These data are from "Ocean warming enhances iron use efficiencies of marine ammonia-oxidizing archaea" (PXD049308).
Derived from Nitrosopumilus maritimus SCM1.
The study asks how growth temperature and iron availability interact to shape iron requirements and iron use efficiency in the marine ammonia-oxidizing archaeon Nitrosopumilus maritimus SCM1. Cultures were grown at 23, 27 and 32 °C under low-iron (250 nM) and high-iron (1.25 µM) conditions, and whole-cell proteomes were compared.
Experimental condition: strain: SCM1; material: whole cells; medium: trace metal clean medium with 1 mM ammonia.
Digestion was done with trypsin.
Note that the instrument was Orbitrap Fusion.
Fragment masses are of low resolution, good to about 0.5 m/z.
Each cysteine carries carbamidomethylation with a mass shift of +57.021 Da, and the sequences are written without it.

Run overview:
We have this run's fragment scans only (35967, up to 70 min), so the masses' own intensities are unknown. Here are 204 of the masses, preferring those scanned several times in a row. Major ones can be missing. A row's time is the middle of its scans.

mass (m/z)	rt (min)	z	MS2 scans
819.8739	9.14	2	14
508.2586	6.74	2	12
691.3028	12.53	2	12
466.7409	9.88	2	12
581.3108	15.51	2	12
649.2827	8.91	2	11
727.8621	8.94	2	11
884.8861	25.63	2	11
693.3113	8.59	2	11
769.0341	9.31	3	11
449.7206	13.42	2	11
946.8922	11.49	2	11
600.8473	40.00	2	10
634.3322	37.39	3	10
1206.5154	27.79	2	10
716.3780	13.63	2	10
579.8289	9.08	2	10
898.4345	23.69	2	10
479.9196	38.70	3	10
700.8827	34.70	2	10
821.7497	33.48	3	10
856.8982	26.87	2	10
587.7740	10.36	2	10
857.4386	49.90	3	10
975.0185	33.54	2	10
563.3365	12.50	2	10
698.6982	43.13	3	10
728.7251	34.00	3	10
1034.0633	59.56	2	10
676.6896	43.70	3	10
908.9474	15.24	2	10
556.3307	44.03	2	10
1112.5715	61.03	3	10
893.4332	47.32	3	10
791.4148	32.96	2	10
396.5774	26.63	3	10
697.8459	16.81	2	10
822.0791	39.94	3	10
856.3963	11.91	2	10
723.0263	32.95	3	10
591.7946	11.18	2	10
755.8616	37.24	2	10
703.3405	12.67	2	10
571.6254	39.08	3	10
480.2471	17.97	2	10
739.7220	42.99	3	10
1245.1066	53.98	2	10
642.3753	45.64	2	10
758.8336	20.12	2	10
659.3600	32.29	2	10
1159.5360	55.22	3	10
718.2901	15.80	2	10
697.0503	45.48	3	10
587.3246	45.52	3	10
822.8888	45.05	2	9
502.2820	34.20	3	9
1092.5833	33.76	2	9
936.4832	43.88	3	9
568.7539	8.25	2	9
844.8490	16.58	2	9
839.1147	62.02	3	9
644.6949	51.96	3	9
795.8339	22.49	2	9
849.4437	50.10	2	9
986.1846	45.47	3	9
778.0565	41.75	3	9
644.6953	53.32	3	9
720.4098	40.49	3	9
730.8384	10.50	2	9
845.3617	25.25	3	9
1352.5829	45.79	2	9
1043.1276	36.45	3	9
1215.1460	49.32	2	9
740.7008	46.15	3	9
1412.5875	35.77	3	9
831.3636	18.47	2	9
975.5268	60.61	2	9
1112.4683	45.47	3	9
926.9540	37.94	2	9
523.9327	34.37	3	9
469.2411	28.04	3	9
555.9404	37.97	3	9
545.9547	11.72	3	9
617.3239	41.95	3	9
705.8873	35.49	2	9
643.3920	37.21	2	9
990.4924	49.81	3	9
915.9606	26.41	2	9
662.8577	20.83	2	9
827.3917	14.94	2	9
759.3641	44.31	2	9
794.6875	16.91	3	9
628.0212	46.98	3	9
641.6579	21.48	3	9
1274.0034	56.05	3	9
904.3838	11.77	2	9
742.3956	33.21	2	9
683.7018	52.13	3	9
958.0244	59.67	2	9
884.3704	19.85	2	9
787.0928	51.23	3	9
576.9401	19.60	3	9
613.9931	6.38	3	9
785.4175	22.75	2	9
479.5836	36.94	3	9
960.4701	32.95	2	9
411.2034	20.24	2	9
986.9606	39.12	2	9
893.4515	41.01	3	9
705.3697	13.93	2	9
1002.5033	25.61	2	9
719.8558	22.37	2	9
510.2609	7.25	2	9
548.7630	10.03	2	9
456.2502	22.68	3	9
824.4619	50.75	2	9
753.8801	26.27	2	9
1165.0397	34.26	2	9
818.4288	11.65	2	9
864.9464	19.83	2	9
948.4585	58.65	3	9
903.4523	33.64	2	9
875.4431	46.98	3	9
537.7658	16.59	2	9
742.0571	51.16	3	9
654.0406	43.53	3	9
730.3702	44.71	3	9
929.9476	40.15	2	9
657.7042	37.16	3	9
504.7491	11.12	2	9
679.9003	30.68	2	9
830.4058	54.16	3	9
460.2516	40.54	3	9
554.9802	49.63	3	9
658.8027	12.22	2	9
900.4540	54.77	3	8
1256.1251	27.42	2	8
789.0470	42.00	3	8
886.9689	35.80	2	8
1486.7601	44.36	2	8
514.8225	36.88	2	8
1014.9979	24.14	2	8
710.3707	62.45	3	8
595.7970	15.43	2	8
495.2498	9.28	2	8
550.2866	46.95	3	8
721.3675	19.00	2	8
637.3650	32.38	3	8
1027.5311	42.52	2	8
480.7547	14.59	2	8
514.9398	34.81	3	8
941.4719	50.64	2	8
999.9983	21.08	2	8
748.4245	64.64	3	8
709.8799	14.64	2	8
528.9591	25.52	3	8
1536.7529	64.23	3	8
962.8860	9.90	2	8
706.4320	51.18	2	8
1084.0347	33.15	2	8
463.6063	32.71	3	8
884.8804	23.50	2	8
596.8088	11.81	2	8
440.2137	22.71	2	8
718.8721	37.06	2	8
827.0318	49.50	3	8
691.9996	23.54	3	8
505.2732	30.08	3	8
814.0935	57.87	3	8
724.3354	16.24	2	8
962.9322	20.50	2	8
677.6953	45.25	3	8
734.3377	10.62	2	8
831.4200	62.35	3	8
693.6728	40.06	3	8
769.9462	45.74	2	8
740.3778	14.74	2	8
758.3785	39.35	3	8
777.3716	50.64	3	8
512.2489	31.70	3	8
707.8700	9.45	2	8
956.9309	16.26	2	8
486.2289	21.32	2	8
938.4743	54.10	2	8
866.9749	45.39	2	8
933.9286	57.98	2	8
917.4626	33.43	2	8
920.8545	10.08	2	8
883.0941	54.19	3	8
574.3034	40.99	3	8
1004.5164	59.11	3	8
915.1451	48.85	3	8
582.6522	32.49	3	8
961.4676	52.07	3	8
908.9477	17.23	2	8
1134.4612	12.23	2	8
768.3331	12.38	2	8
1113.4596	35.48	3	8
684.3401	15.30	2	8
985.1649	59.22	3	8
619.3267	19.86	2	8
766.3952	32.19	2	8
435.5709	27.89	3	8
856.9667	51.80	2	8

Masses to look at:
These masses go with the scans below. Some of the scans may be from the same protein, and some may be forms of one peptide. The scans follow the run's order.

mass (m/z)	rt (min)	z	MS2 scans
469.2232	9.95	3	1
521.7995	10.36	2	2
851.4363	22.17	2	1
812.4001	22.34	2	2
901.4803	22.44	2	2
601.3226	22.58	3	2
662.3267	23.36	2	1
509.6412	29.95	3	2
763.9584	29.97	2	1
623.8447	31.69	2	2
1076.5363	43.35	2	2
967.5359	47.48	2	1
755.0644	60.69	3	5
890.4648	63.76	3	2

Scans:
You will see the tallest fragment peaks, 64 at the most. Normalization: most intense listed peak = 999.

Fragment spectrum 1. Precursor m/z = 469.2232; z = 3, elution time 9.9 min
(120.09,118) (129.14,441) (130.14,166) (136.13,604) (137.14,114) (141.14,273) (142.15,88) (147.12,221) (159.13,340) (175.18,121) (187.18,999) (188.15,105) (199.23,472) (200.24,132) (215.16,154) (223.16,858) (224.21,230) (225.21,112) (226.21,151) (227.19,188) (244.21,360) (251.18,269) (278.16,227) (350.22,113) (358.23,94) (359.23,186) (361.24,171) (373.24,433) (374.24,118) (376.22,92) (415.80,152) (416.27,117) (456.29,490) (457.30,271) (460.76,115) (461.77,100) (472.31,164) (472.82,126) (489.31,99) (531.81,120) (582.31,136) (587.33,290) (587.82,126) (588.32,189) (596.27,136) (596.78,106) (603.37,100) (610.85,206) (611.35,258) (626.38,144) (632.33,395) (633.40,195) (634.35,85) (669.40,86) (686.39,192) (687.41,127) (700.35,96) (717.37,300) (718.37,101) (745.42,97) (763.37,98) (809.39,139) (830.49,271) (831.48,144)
Assigned peaks: 147.12: y1 | 244.21: y2 | 358.23: y3 | 489.31: y4 | 626.38: y5 | 763.37: y6 | 531.81: y9^2+ | 596.27: y10^2+ | 215.16: b2 | 129.14: y1-H2O | 187.18: a2
Best match: DVEGIEHHMNPK (99%)

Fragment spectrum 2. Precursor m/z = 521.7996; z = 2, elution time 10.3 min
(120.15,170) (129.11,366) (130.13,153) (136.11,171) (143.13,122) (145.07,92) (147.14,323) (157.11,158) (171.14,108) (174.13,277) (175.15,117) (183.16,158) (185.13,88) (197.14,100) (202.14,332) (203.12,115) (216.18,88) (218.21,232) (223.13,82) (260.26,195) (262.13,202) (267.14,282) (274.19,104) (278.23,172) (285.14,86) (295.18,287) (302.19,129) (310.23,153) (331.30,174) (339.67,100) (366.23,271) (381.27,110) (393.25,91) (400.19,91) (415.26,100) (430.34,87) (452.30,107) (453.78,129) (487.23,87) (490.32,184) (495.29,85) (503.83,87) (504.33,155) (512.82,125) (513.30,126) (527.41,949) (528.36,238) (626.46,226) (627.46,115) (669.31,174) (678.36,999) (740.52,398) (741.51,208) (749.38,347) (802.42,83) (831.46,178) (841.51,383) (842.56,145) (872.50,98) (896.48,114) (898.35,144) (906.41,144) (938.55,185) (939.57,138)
Assigned peaks: 147.14: y1 | 218.21: y2 | 331.30: y3 | 430.34: y4 | 527.41: y5 | 626.46: y6 | 740.52: y7 | 841.51: y8 | 202.14: b2 | 896.48: b9 | 129.11: y1-H2O | 185.13: b2-NH3 | 285.14: b3-H2O | 400.19: b4-NH3 | 174.13: a2 | 512.82: precursor-H2O^2+ | 528.36: y5 isotope | 627.46: y6 isotope | 741.51: y7 isotope | 842.56: y8 isotope
Best match: NSTNVPVIAK (99%)

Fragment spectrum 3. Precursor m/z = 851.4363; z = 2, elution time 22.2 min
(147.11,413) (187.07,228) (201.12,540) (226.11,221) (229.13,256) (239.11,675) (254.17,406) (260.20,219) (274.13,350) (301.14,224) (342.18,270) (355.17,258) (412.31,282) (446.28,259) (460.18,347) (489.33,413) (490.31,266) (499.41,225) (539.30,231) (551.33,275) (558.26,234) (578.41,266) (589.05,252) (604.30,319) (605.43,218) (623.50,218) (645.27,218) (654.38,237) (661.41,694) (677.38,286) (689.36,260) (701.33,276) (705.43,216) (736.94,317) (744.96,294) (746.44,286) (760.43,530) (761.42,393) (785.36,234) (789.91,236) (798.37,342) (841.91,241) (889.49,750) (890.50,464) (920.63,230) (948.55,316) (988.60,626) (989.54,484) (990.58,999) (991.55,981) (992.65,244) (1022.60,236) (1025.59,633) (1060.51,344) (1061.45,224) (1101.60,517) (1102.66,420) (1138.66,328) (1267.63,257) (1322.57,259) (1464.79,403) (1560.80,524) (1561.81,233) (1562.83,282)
Assigned peaks: 147.11: y1 | 551.33: y5 | 798.37: y7 | 1025.59: y9 | 1138.66: y10 | 1267.63: y11 | 201.12: b2 | 677.38: b6 | 254.17: b3-H2O
Best match: VTAYELNLSCPHVAK (90%)

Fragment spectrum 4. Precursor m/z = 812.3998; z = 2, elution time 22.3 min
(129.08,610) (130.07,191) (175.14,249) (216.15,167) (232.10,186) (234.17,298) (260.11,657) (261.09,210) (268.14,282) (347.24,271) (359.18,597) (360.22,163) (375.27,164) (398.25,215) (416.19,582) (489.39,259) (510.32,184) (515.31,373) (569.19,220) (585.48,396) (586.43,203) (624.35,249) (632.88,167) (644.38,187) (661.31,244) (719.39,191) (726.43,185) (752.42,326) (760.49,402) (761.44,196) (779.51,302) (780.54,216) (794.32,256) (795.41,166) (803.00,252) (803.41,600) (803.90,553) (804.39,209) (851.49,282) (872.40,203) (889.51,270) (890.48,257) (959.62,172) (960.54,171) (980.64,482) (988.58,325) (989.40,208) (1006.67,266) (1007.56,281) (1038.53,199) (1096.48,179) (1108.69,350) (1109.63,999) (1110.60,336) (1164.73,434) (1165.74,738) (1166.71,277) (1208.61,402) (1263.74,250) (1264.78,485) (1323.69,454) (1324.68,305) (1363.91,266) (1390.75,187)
Assigned peaks: 234.17: y2 | 347.24: y3 | 510.32: y4 | 624.35: y5 | 752.42: y6 | 851.49: y7 | 980.64: y8 | 1109.63: y9 | 1208.61: y10 | 1323.69: y11 | 726.43: y12^2+ | 416.19: b4 | 515.31: b5 | 644.38: b6 | 872.40: b8 | 1390.75: b12 | 129.08: y1-H2O | 216.15: y2-H2O | 398.25: b4-H2O | 1096.48: b10-H2O | 803.41: precursor-H2O^2+ | 1110.60: y9 isotope | 1324.68: y11 isotope
Best match: GDKDVEEVQNYLSK (99%)

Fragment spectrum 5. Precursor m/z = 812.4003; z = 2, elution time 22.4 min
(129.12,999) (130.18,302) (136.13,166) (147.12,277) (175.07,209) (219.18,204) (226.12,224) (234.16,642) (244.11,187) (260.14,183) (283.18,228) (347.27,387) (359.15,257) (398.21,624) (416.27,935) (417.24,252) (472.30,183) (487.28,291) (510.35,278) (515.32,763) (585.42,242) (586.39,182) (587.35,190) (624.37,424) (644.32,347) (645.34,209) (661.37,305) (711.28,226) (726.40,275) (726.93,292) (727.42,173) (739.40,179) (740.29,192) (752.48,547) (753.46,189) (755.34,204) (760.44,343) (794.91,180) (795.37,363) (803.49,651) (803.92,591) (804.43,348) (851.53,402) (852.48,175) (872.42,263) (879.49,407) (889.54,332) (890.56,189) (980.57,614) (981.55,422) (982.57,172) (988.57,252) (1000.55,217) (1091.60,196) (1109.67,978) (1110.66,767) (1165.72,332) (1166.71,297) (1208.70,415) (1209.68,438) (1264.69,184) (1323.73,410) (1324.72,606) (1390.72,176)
Same precursor as scan 4 and at about the same time. Recurring here: scan 4's y5, y6, y7, y8, y9, y10, y11 and y12^2+.
Assigned peaks: 147.12: y1 | 234.16: y2 | 347.27: y3 | 510.35: y4 | 624.37: y5 | 752.48: y6 | 851.53: y7 | 980.57: y8 | 1109.67: y9 | 1208.70: y10 | 1323.73: y11 | 726.40: y12^2+ | 416.27: b4 | 515.32: b5 | 644.32: b6 | 872.42: b8 | 1000.55: b9 | 1390.72: b12 | 739.40: b13^2+ | 129.12: y1-H2O | 1091.60: y9-H2O | 283.18: b3-H2O | 398.21: b4-H2O | 755.34: b7-H2O | 487.28: a5 | 803.49: precursor-H2O^2+ | 136.13: Y immonium | 417.24: b4 isotope | 753.46: y6 isotope | 852.48: y7 isotope | 981.55: y8 isotope | 1110.66: y9 isotope
Best match: GDKDVEEVQNYLSK (99%)

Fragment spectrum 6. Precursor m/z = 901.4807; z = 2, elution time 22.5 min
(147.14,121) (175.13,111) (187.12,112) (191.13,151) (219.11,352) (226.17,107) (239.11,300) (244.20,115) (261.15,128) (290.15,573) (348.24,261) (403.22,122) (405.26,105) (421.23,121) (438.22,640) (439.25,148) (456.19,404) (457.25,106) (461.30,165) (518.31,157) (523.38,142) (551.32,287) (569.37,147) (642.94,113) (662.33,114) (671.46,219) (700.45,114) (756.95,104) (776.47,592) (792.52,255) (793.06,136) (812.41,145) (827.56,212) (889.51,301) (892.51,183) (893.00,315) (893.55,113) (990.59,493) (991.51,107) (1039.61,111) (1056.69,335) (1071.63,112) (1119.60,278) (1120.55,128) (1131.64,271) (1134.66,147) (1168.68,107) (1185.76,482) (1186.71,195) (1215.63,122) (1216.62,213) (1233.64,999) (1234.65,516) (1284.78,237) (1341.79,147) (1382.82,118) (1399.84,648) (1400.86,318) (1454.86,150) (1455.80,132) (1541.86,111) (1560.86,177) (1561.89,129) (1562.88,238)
Assigned peaks: 147.14: y1 | 261.15: y2 | 348.24: y3 | 461.30: y4 | 671.46: y6 | 827.56: y7 | 1056.69: y9 | 1185.76: y10 | 1284.78: y11 | 642.94: y11^2+ | 1399.84: y12 | 700.45: y12^2+ | 756.95: y13^2+ | 792.52: y14^2+ | 219.11: b2 | 290.15: b3 | 403.22: b4 | 518.31: b5 | 1131.64: b10 | 1341.79: b12 | 1454.86: b13 | 1541.86: b14 | 244.20: y2-NH3 | 1039.61: y9-NH3 | 1168.68: y10-NH3 | 1382.82: y12-NH3 | 191.13: a2 | 892.51: precursor-H2O^2+ | 1186.71: y10 isotope | 1400.86: y12 isotope | 1455.80: b13 isotope
Best match: SMAIDVETQRPILSNK (99%)

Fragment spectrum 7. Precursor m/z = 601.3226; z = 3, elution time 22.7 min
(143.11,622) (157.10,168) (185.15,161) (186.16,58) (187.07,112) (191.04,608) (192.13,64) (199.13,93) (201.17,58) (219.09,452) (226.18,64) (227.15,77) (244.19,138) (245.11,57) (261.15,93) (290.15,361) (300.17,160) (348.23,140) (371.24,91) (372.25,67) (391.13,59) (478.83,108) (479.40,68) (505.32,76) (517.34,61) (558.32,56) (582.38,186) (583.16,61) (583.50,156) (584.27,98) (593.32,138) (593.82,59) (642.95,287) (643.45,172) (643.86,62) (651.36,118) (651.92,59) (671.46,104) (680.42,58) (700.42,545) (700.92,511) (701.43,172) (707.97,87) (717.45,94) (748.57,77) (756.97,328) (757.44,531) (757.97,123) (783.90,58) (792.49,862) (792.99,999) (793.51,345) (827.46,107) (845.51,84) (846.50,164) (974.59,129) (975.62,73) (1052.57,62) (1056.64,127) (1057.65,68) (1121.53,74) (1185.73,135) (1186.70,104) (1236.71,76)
Same neutral mass as scan 6, in a different charge state and at about the same time. The peaks in common include scan 6's y6, y7, y9, y10, y11^2+, y12^2+, y13^2+ and y14^2+.
Assigned peaks: 261.15: y2 | 348.23: y3 | 671.46: y6 | 827.46: y7 | 1056.64: y9 | 1185.73: y10 | 593.32: y10^2+ | 642.95: y11^2+ | 700.42: y12^2+ | 756.97: y13^2+ | 505.32: y13^3+ | 792.49: y14^2+ | 219.09: b2 | 290.15: b3 | 244.19: y2-NH3 | 201.17: b2-H2O | 479.40: b9-H2O^2+ | 191.04: a2 | 1057.65: y9 isotope | 1186.70: y10 isotope
Best match: SMAIDVETQRPILSNK (99%)

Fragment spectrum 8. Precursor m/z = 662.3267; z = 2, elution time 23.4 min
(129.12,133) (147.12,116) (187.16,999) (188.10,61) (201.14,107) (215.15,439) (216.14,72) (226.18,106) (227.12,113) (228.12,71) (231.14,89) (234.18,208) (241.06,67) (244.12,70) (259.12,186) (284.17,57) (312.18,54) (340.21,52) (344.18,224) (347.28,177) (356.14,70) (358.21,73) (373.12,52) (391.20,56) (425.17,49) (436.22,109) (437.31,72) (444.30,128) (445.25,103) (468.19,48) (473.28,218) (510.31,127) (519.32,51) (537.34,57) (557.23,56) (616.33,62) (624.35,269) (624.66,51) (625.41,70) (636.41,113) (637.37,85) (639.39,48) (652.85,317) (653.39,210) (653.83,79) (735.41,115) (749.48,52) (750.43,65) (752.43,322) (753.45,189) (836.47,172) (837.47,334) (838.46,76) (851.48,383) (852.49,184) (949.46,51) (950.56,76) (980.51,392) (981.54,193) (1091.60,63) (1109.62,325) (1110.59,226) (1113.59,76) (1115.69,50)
Compared with scan 4, this peptide measures about 300.15 Da lighter. Shared peaks include scan 4's y2, y3, y4, y5, y6, y7, y8 and y9. Shifted by that mass: that scan's b5 to 215.15 (b2 here), b6 to 344.18 (b3 here).
Assigned peaks: 147.12: y1 | 234.18: y2 | 347.28: y3 | 510.31: y4 | 624.35: y5 | 752.43: y6 | 851.48: y7 | 980.51: y8 | 1109.62: y9 | 215.15: b2 | 344.18: b3 | 473.28: b4 | 129.12: y1-H2O | 735.41: y6-NH3 | 1091.60: y9-H2O | 187.16: a2 | 949.46: a8 | 652.85: precursor-H2O^2+ | 753.45: y6 isotope | 852.49: y7 isotope | 981.54: y8 isotope | 1110.59: y9 isotope
Best match: DVEEVQNYLSK (99%)

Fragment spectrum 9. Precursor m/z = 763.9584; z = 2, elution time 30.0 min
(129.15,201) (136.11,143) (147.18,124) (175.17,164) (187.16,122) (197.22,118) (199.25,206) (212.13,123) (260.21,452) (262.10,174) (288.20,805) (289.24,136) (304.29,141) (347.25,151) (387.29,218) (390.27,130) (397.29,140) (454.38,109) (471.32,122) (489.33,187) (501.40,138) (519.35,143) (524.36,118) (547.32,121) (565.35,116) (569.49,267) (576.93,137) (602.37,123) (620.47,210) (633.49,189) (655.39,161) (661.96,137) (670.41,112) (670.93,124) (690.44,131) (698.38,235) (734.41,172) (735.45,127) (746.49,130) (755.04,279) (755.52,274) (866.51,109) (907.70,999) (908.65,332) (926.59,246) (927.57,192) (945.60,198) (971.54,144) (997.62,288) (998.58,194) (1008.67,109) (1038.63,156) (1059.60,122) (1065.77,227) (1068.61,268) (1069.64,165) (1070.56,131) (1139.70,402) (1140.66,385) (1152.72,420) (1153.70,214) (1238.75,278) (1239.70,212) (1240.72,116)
Assigned peaks: 175.17: y1 | 288.20: y2 | 569.49: y5 | 907.70: y8 | 1008.67: y9 | 1065.77: y10 | 1152.72: y11 | 576.93: y11^2+ | 633.49: y12^2+ | 661.96: y13^2+ | 262.10: b3 | 519.35: b6 | 620.47: b7 | 187.16: b2-H2O | 501.40: b6-H2O | 602.37: b7-H2O | 1038.63: b11-NH3 | 347.25: a4 | 454.38: y4-H2O or y8^2+ | 755.04: precursor-H2O^2+ | 908.65: y8 isotope | 1153.70: y11 isotope
Best match: FGGLSGTPIKPIALR (99%)

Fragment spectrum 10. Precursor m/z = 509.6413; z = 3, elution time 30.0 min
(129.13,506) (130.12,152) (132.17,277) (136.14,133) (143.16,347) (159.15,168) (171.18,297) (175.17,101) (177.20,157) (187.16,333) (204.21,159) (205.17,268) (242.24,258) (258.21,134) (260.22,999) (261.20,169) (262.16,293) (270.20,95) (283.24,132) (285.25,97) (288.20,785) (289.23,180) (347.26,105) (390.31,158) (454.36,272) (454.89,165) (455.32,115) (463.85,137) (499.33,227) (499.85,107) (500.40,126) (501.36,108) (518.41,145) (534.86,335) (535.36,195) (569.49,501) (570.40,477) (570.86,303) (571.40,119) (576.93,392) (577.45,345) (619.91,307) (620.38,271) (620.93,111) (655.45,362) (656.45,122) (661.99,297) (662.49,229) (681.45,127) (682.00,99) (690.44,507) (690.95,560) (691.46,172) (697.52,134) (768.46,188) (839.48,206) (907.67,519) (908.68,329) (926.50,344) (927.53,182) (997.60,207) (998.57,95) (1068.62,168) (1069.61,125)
Same neutral mass as scan 9, at another charge and at about the same time. The peaks in common include scan 9's b3, y1, y2, y5, y8, y11^2+ and y13^2+.
Assigned peaks: 175.17: y1 | 288.20: y2 | 569.49: y5 | 285.25: y5^2+ | 697.52: y6 | 907.67: y8 | 576.93: y11^2+ | 661.99: y13^2+ | 690.44: y14^2+ | 205.17: b2 | 262.16: b3 | 270.20: y2-H2O | 187.16: b2-H2O | 177.20: a2 | 347.26: a4 | 454.36: y8^2+ or y4-H2O | 620.38: b7 or b13^2+ | 908.68: y8 isotope
Best match: FGGLSGTPIKPIALR (99%)

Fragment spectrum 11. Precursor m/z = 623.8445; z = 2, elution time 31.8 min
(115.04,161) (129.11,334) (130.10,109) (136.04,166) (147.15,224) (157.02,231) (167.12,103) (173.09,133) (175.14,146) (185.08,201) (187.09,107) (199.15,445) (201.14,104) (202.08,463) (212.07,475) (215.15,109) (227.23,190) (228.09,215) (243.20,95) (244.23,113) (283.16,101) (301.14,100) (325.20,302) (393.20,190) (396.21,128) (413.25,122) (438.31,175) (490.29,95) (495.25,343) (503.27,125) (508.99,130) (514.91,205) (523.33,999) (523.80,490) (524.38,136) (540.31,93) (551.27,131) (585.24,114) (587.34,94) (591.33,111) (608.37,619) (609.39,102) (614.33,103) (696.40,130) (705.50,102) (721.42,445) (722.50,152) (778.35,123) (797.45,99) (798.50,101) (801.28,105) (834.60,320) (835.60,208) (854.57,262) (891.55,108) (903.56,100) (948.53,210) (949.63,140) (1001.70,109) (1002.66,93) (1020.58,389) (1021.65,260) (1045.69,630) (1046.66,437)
Assigned peaks: 147.15: y1 | 495.25: y4 | 608.37: y5 | 721.42: y6 | 834.60: y7 | 948.53: y8 | 1045.69: y9 | 523.33: y9^2+ | 202.08: b2 | 413.25: b4 | 129.11: y1-H2O | 243.20: y2-H2O | 591.33: y5-NH3 | 185.08: b2-NH3 | 396.21: b4-NH3 | 609.39: y5 isotope | 722.50: y6 isotope | 835.60: y7 isotope | 949.63: y8 isotope | 1046.66: y9 isotope
Best match: SNPNLLLSFNK (99%)

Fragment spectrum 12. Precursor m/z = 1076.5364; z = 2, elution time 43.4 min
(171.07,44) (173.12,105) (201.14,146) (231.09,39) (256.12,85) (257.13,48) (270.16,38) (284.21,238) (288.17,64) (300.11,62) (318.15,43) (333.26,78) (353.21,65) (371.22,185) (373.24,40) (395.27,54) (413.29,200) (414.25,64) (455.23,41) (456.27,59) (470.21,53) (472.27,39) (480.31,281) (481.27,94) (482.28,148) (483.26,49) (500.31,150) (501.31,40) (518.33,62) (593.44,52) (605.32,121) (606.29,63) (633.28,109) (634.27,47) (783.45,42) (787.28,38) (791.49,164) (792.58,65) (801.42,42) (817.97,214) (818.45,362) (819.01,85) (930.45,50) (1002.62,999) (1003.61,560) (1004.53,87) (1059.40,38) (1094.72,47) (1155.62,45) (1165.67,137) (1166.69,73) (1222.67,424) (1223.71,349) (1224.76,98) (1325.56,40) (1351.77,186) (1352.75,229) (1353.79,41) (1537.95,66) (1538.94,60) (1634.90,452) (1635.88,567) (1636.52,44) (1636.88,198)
Assigned peaks: 333.26: y3 | 480.31: y4 | 593.44: y5 | 791.49: y7 | 1002.62: y9 | 1165.67: y10 | 1222.67: y11 | 1351.77: y12 | 1537.95: y13 | 1634.90: y14 | 817.97: y14^2+ | 201.14: b2 | 288.17: b3 | 518.33: b5 | 801.42: b7 | 930.45: b8 | 270.16: b3-H2O | 371.22: b4-H2O | 500.31: b5-H2O | 783.45: b7-H2O | 173.12: a2 | 481.27: y4 isotope | 501.31: b5-H2O isotope | 792.58: y7 isotope | 1003.61: y9 isotope | 1166.69: y10 isotope | 1223.71: y11 isotope | 1538.94: y13 isotope | 1635.88: y14 isotope
Best match: SLSTEPWEGYPNPTIFSVK (99%)

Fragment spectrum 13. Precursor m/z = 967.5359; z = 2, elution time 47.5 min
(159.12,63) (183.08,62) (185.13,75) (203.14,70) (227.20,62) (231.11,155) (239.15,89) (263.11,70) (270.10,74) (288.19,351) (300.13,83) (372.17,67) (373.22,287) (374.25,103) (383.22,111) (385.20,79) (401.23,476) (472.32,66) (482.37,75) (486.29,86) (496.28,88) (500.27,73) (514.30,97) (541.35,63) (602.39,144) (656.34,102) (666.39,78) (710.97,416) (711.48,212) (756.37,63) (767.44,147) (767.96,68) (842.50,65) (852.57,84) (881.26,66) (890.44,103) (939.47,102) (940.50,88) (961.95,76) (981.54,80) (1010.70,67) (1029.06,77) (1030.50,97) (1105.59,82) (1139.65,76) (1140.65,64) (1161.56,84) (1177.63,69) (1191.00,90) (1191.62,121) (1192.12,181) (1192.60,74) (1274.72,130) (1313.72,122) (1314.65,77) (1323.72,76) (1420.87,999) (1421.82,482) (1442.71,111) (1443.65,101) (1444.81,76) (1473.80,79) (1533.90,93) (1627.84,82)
Assigned peaks: 852.57: y8 | 1010.70: y10 | 1139.65: y11 | 1323.72: y13 | 1420.87: y14 | 710.97: y14^2+ | 1533.90: y15 | 231.11: b2 | 288.19: b3 | 401.23: b4 | 514.30: b5 | 270.10: b3-H2O | 383.22: b4-H2O | 496.28: b5-H2O | 203.14: a2 | 373.22: a4 | 486.29: a5 | 1191.62: a12 | 767.44: a8 or y15^2+ | 1140.65: y11 isotope | 1421.82: y14 isotope
Best match: TEGIIPALESAHAIAEAIK (85%)

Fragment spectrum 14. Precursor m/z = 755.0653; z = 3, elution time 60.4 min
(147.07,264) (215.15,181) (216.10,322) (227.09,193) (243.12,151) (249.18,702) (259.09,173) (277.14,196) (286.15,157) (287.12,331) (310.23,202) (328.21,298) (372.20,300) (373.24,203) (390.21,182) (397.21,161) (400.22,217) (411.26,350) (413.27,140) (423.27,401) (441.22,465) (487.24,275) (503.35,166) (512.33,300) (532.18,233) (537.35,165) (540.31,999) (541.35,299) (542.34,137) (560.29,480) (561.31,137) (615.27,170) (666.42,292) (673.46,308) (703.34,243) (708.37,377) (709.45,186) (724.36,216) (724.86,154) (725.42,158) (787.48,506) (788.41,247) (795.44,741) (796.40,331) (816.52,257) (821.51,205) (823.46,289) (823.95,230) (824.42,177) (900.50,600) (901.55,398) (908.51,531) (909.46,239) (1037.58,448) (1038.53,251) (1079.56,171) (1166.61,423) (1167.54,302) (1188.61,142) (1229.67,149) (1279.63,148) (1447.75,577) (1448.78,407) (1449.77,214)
Assigned peaks: 147.07: y1 | 423.27: y3 | 537.35: y4 | 666.42: y5 | 795.44: y6 | 908.51: y7 | 1037.58: y8 | 1166.61: y9 | 1279.63: y10 | 1447.75: y12 | 724.36: y12^2+ | 277.14: b2 | 503.35: b4 | 816.52: b7 | 821.51: y14-H2O^2+ | 259.09: b2-H2O | 540.31: b10-H2O^2+ | 249.18: a2 | 243.12: y2-NH3 or b4-H2O^2+ | 796.40: y6 isotope | 909.46: y7 isotope | 1038.53: y8 isotope | 1167.54: y9 isotope | 1448.78: y12 isotope
Best match: YIPETLVPAIEELEENYLK (99%)

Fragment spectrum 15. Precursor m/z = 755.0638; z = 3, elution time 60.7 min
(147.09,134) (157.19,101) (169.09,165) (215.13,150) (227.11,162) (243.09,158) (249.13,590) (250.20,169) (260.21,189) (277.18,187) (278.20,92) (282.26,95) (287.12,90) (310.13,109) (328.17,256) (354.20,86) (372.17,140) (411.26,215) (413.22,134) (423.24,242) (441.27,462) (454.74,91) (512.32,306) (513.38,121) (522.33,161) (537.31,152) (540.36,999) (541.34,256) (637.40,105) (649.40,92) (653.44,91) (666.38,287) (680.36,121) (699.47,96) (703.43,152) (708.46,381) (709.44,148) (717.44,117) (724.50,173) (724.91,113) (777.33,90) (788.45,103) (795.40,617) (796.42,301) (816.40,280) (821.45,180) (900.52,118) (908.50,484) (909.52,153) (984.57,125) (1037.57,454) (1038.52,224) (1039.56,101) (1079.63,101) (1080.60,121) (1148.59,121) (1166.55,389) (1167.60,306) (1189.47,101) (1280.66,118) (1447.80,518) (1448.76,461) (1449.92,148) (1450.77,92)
The same precursor as scan 14 and at about the same time. Shared peaks include that scan's y4, y5, y6, y7, y8, y9, y12 and y12^2+.
Assigned peaks: 147.09: y1 | 260.21: y2 | 423.24: y3 | 537.31: y4 | 666.38: y5 | 795.40: y6 | 908.50: y7 | 454.74: y7^2+ | 1037.57: y8 | 1166.55: y9 | 1447.80: y12 | 724.50: y12^2+ | 277.18: b2 | 717.44: b6 | 816.40: b7 | 984.57: b9 | 649.40: y5-NH3 | 777.33: y6-H2O | 1148.59: y9-H2O | 821.45: y14-H2O^2+ | 699.47: b6-H2O | 1079.63: b10-H2O | 540.36: b10-H2O^2+ | 249.13: a2 | 788.45: a7 | 796.42: y6 isotope | 909.52: y7 isotope | 1038.52: y8 isotope | 1167.60: y9 isotope | 1448.76: y12 isotope
Best match: YIPETLVPAIEELEENYLK (99%)

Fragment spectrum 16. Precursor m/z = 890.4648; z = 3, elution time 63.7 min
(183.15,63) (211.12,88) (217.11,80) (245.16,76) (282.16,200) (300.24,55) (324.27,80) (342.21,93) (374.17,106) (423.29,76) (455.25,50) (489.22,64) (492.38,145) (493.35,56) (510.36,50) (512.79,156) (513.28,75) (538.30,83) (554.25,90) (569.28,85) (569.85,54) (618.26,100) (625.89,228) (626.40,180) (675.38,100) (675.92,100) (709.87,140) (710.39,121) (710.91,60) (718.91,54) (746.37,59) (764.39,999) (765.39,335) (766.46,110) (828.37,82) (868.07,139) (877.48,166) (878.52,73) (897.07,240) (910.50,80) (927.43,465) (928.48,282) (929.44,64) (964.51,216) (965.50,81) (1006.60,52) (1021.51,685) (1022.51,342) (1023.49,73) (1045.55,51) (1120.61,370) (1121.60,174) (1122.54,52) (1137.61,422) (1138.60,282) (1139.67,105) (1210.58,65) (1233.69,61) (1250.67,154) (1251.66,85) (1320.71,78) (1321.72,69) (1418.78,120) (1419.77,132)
Assigned peaks: 423.29: y3 | 538.30: y4 | 764.39: y6 | 877.48: y7 | 964.51: y8 | 1021.51: y9 | 1120.61: y10 | 1320.71: y12 | 1419.77: y13 | 245.16: b2 | 374.17: b3 | 828.37: b7 | 927.43: b8 | 512.79: b9^2+ | 1137.61: b10 | 569.28: b10^2+ | 1250.67: b11 | 625.89: b11^2+ | 675.38: b12^2+ | 718.91: b13^2+ | 897.07: b17^2+ | 746.37: y6-H2O | 910.50: b8-NH3 | 1006.60: b9-H2O | 1418.78: b13-H2O | 709.87: b13-H2O^2+ | 217.11: a2 | 765.39: y6 isotope | 878.52: y7 isotope | 928.48: b8 isotope | 965.50: y8 isotope | 1022.51: y9 isotope | 1121.60: y10 isotope | 1138.60: b10 isotope | 1251.66: b11 isotope | 1321.72: y12 isotope
Best match: MIEPNQDVPIIVSLVGSIPEDFEK (99%)

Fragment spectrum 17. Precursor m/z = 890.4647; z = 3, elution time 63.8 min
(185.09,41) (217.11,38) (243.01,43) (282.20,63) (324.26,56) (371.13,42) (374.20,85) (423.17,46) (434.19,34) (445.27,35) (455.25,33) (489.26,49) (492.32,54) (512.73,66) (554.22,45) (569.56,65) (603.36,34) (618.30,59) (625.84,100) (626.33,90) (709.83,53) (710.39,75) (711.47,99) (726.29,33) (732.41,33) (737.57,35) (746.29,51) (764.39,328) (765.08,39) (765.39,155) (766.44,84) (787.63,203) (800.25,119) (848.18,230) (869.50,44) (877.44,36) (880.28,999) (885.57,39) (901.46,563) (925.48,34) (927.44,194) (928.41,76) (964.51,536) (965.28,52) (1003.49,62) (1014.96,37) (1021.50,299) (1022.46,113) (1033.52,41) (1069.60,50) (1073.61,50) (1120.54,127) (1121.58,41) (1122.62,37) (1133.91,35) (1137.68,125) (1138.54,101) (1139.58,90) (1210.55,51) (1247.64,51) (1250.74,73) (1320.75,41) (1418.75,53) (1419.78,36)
The same precursor as scan 16 and at about the same time. Recurring here: that scan's b11^2+, y3, y6, y7, y8, y9, y10 and y12.
Assigned peaks: 423.17: y3 | 764.39: y6 | 877.44: y7 | 964.51: y8 | 1021.50: y9 | 1120.54: y10 | 1320.75: y12 | 374.20: b3 | 927.44: b8 | 1137.68: b10 | 1250.74: b11 | 625.84: b11^2+ | 746.29: y6-H2O | 1003.49: y9-H2O | 1418.75: b13-H2O | 217.11: a2 | 928.41: b8 isotope | 1022.46: y9 isotope | 1121.58: y10 isotope | 1138.54: b10 isotope
Best match: MIEPNQDVPIIVSLVGSIPEDFEK (90%)

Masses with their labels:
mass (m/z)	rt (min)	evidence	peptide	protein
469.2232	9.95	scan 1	DVEGIEHHMNPK	Iron (Metal) dependent repressor, DtxR family (A9A1P5)
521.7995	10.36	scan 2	NSTNVPVIAK	pyrD
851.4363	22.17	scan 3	VTAYELNLSCPHVAK	pyrD
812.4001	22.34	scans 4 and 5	GDKDVEEVQNYLSK	trpB
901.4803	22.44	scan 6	SMAIDVETQRPILSNK	pyrD
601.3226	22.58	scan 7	SMAIDVETQRPILSNK	pyrD
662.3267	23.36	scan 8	DVEEVQNYLSK	trpB
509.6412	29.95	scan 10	FGGLSGTPIKPIALR	pyrD
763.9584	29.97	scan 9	FGGLSGTPIKPIALR	pyrD
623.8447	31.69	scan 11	SNPNLLLSFNK	Iron (Metal) dependent repressor, DtxR family (A9A1P5)
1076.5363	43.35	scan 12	SLSTEPWEGYPNPTIFSVK	pyrD
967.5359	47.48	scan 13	TEGIIPALESAHAIAEAIK	trpB
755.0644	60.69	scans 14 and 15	YIPETLVPAIEELEENYLK	trpB
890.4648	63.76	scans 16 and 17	MIEPNQDVPIIVSLVGSIPEDFEK	pyrD

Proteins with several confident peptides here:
- Scans 1 and 11: 2 peptides of Iron (Metal) dependent repressor, DtxR family (Nmar_1664, A9A1P5). These scans cover residues 125-136 and 150-160 of its 163 residues.
- Scans 2, 3, 6, 7, 9, 10, 12, 16 and 17: 6 peptides of Dihydroorotate dehydrogenase (pyrD, A9A3M4). These scans cover residues 47-65, 86-109, 119-133, 154-163 and 194-224 of its 303 residues.
- Scans 4, 5, 8, 13, 14 and 15: 4 peptides of Tryptophan synthase beta chain (trpB, A9A2A0). These scans cover residues 16-34, 341-359 and 378-391 of its 395 residues.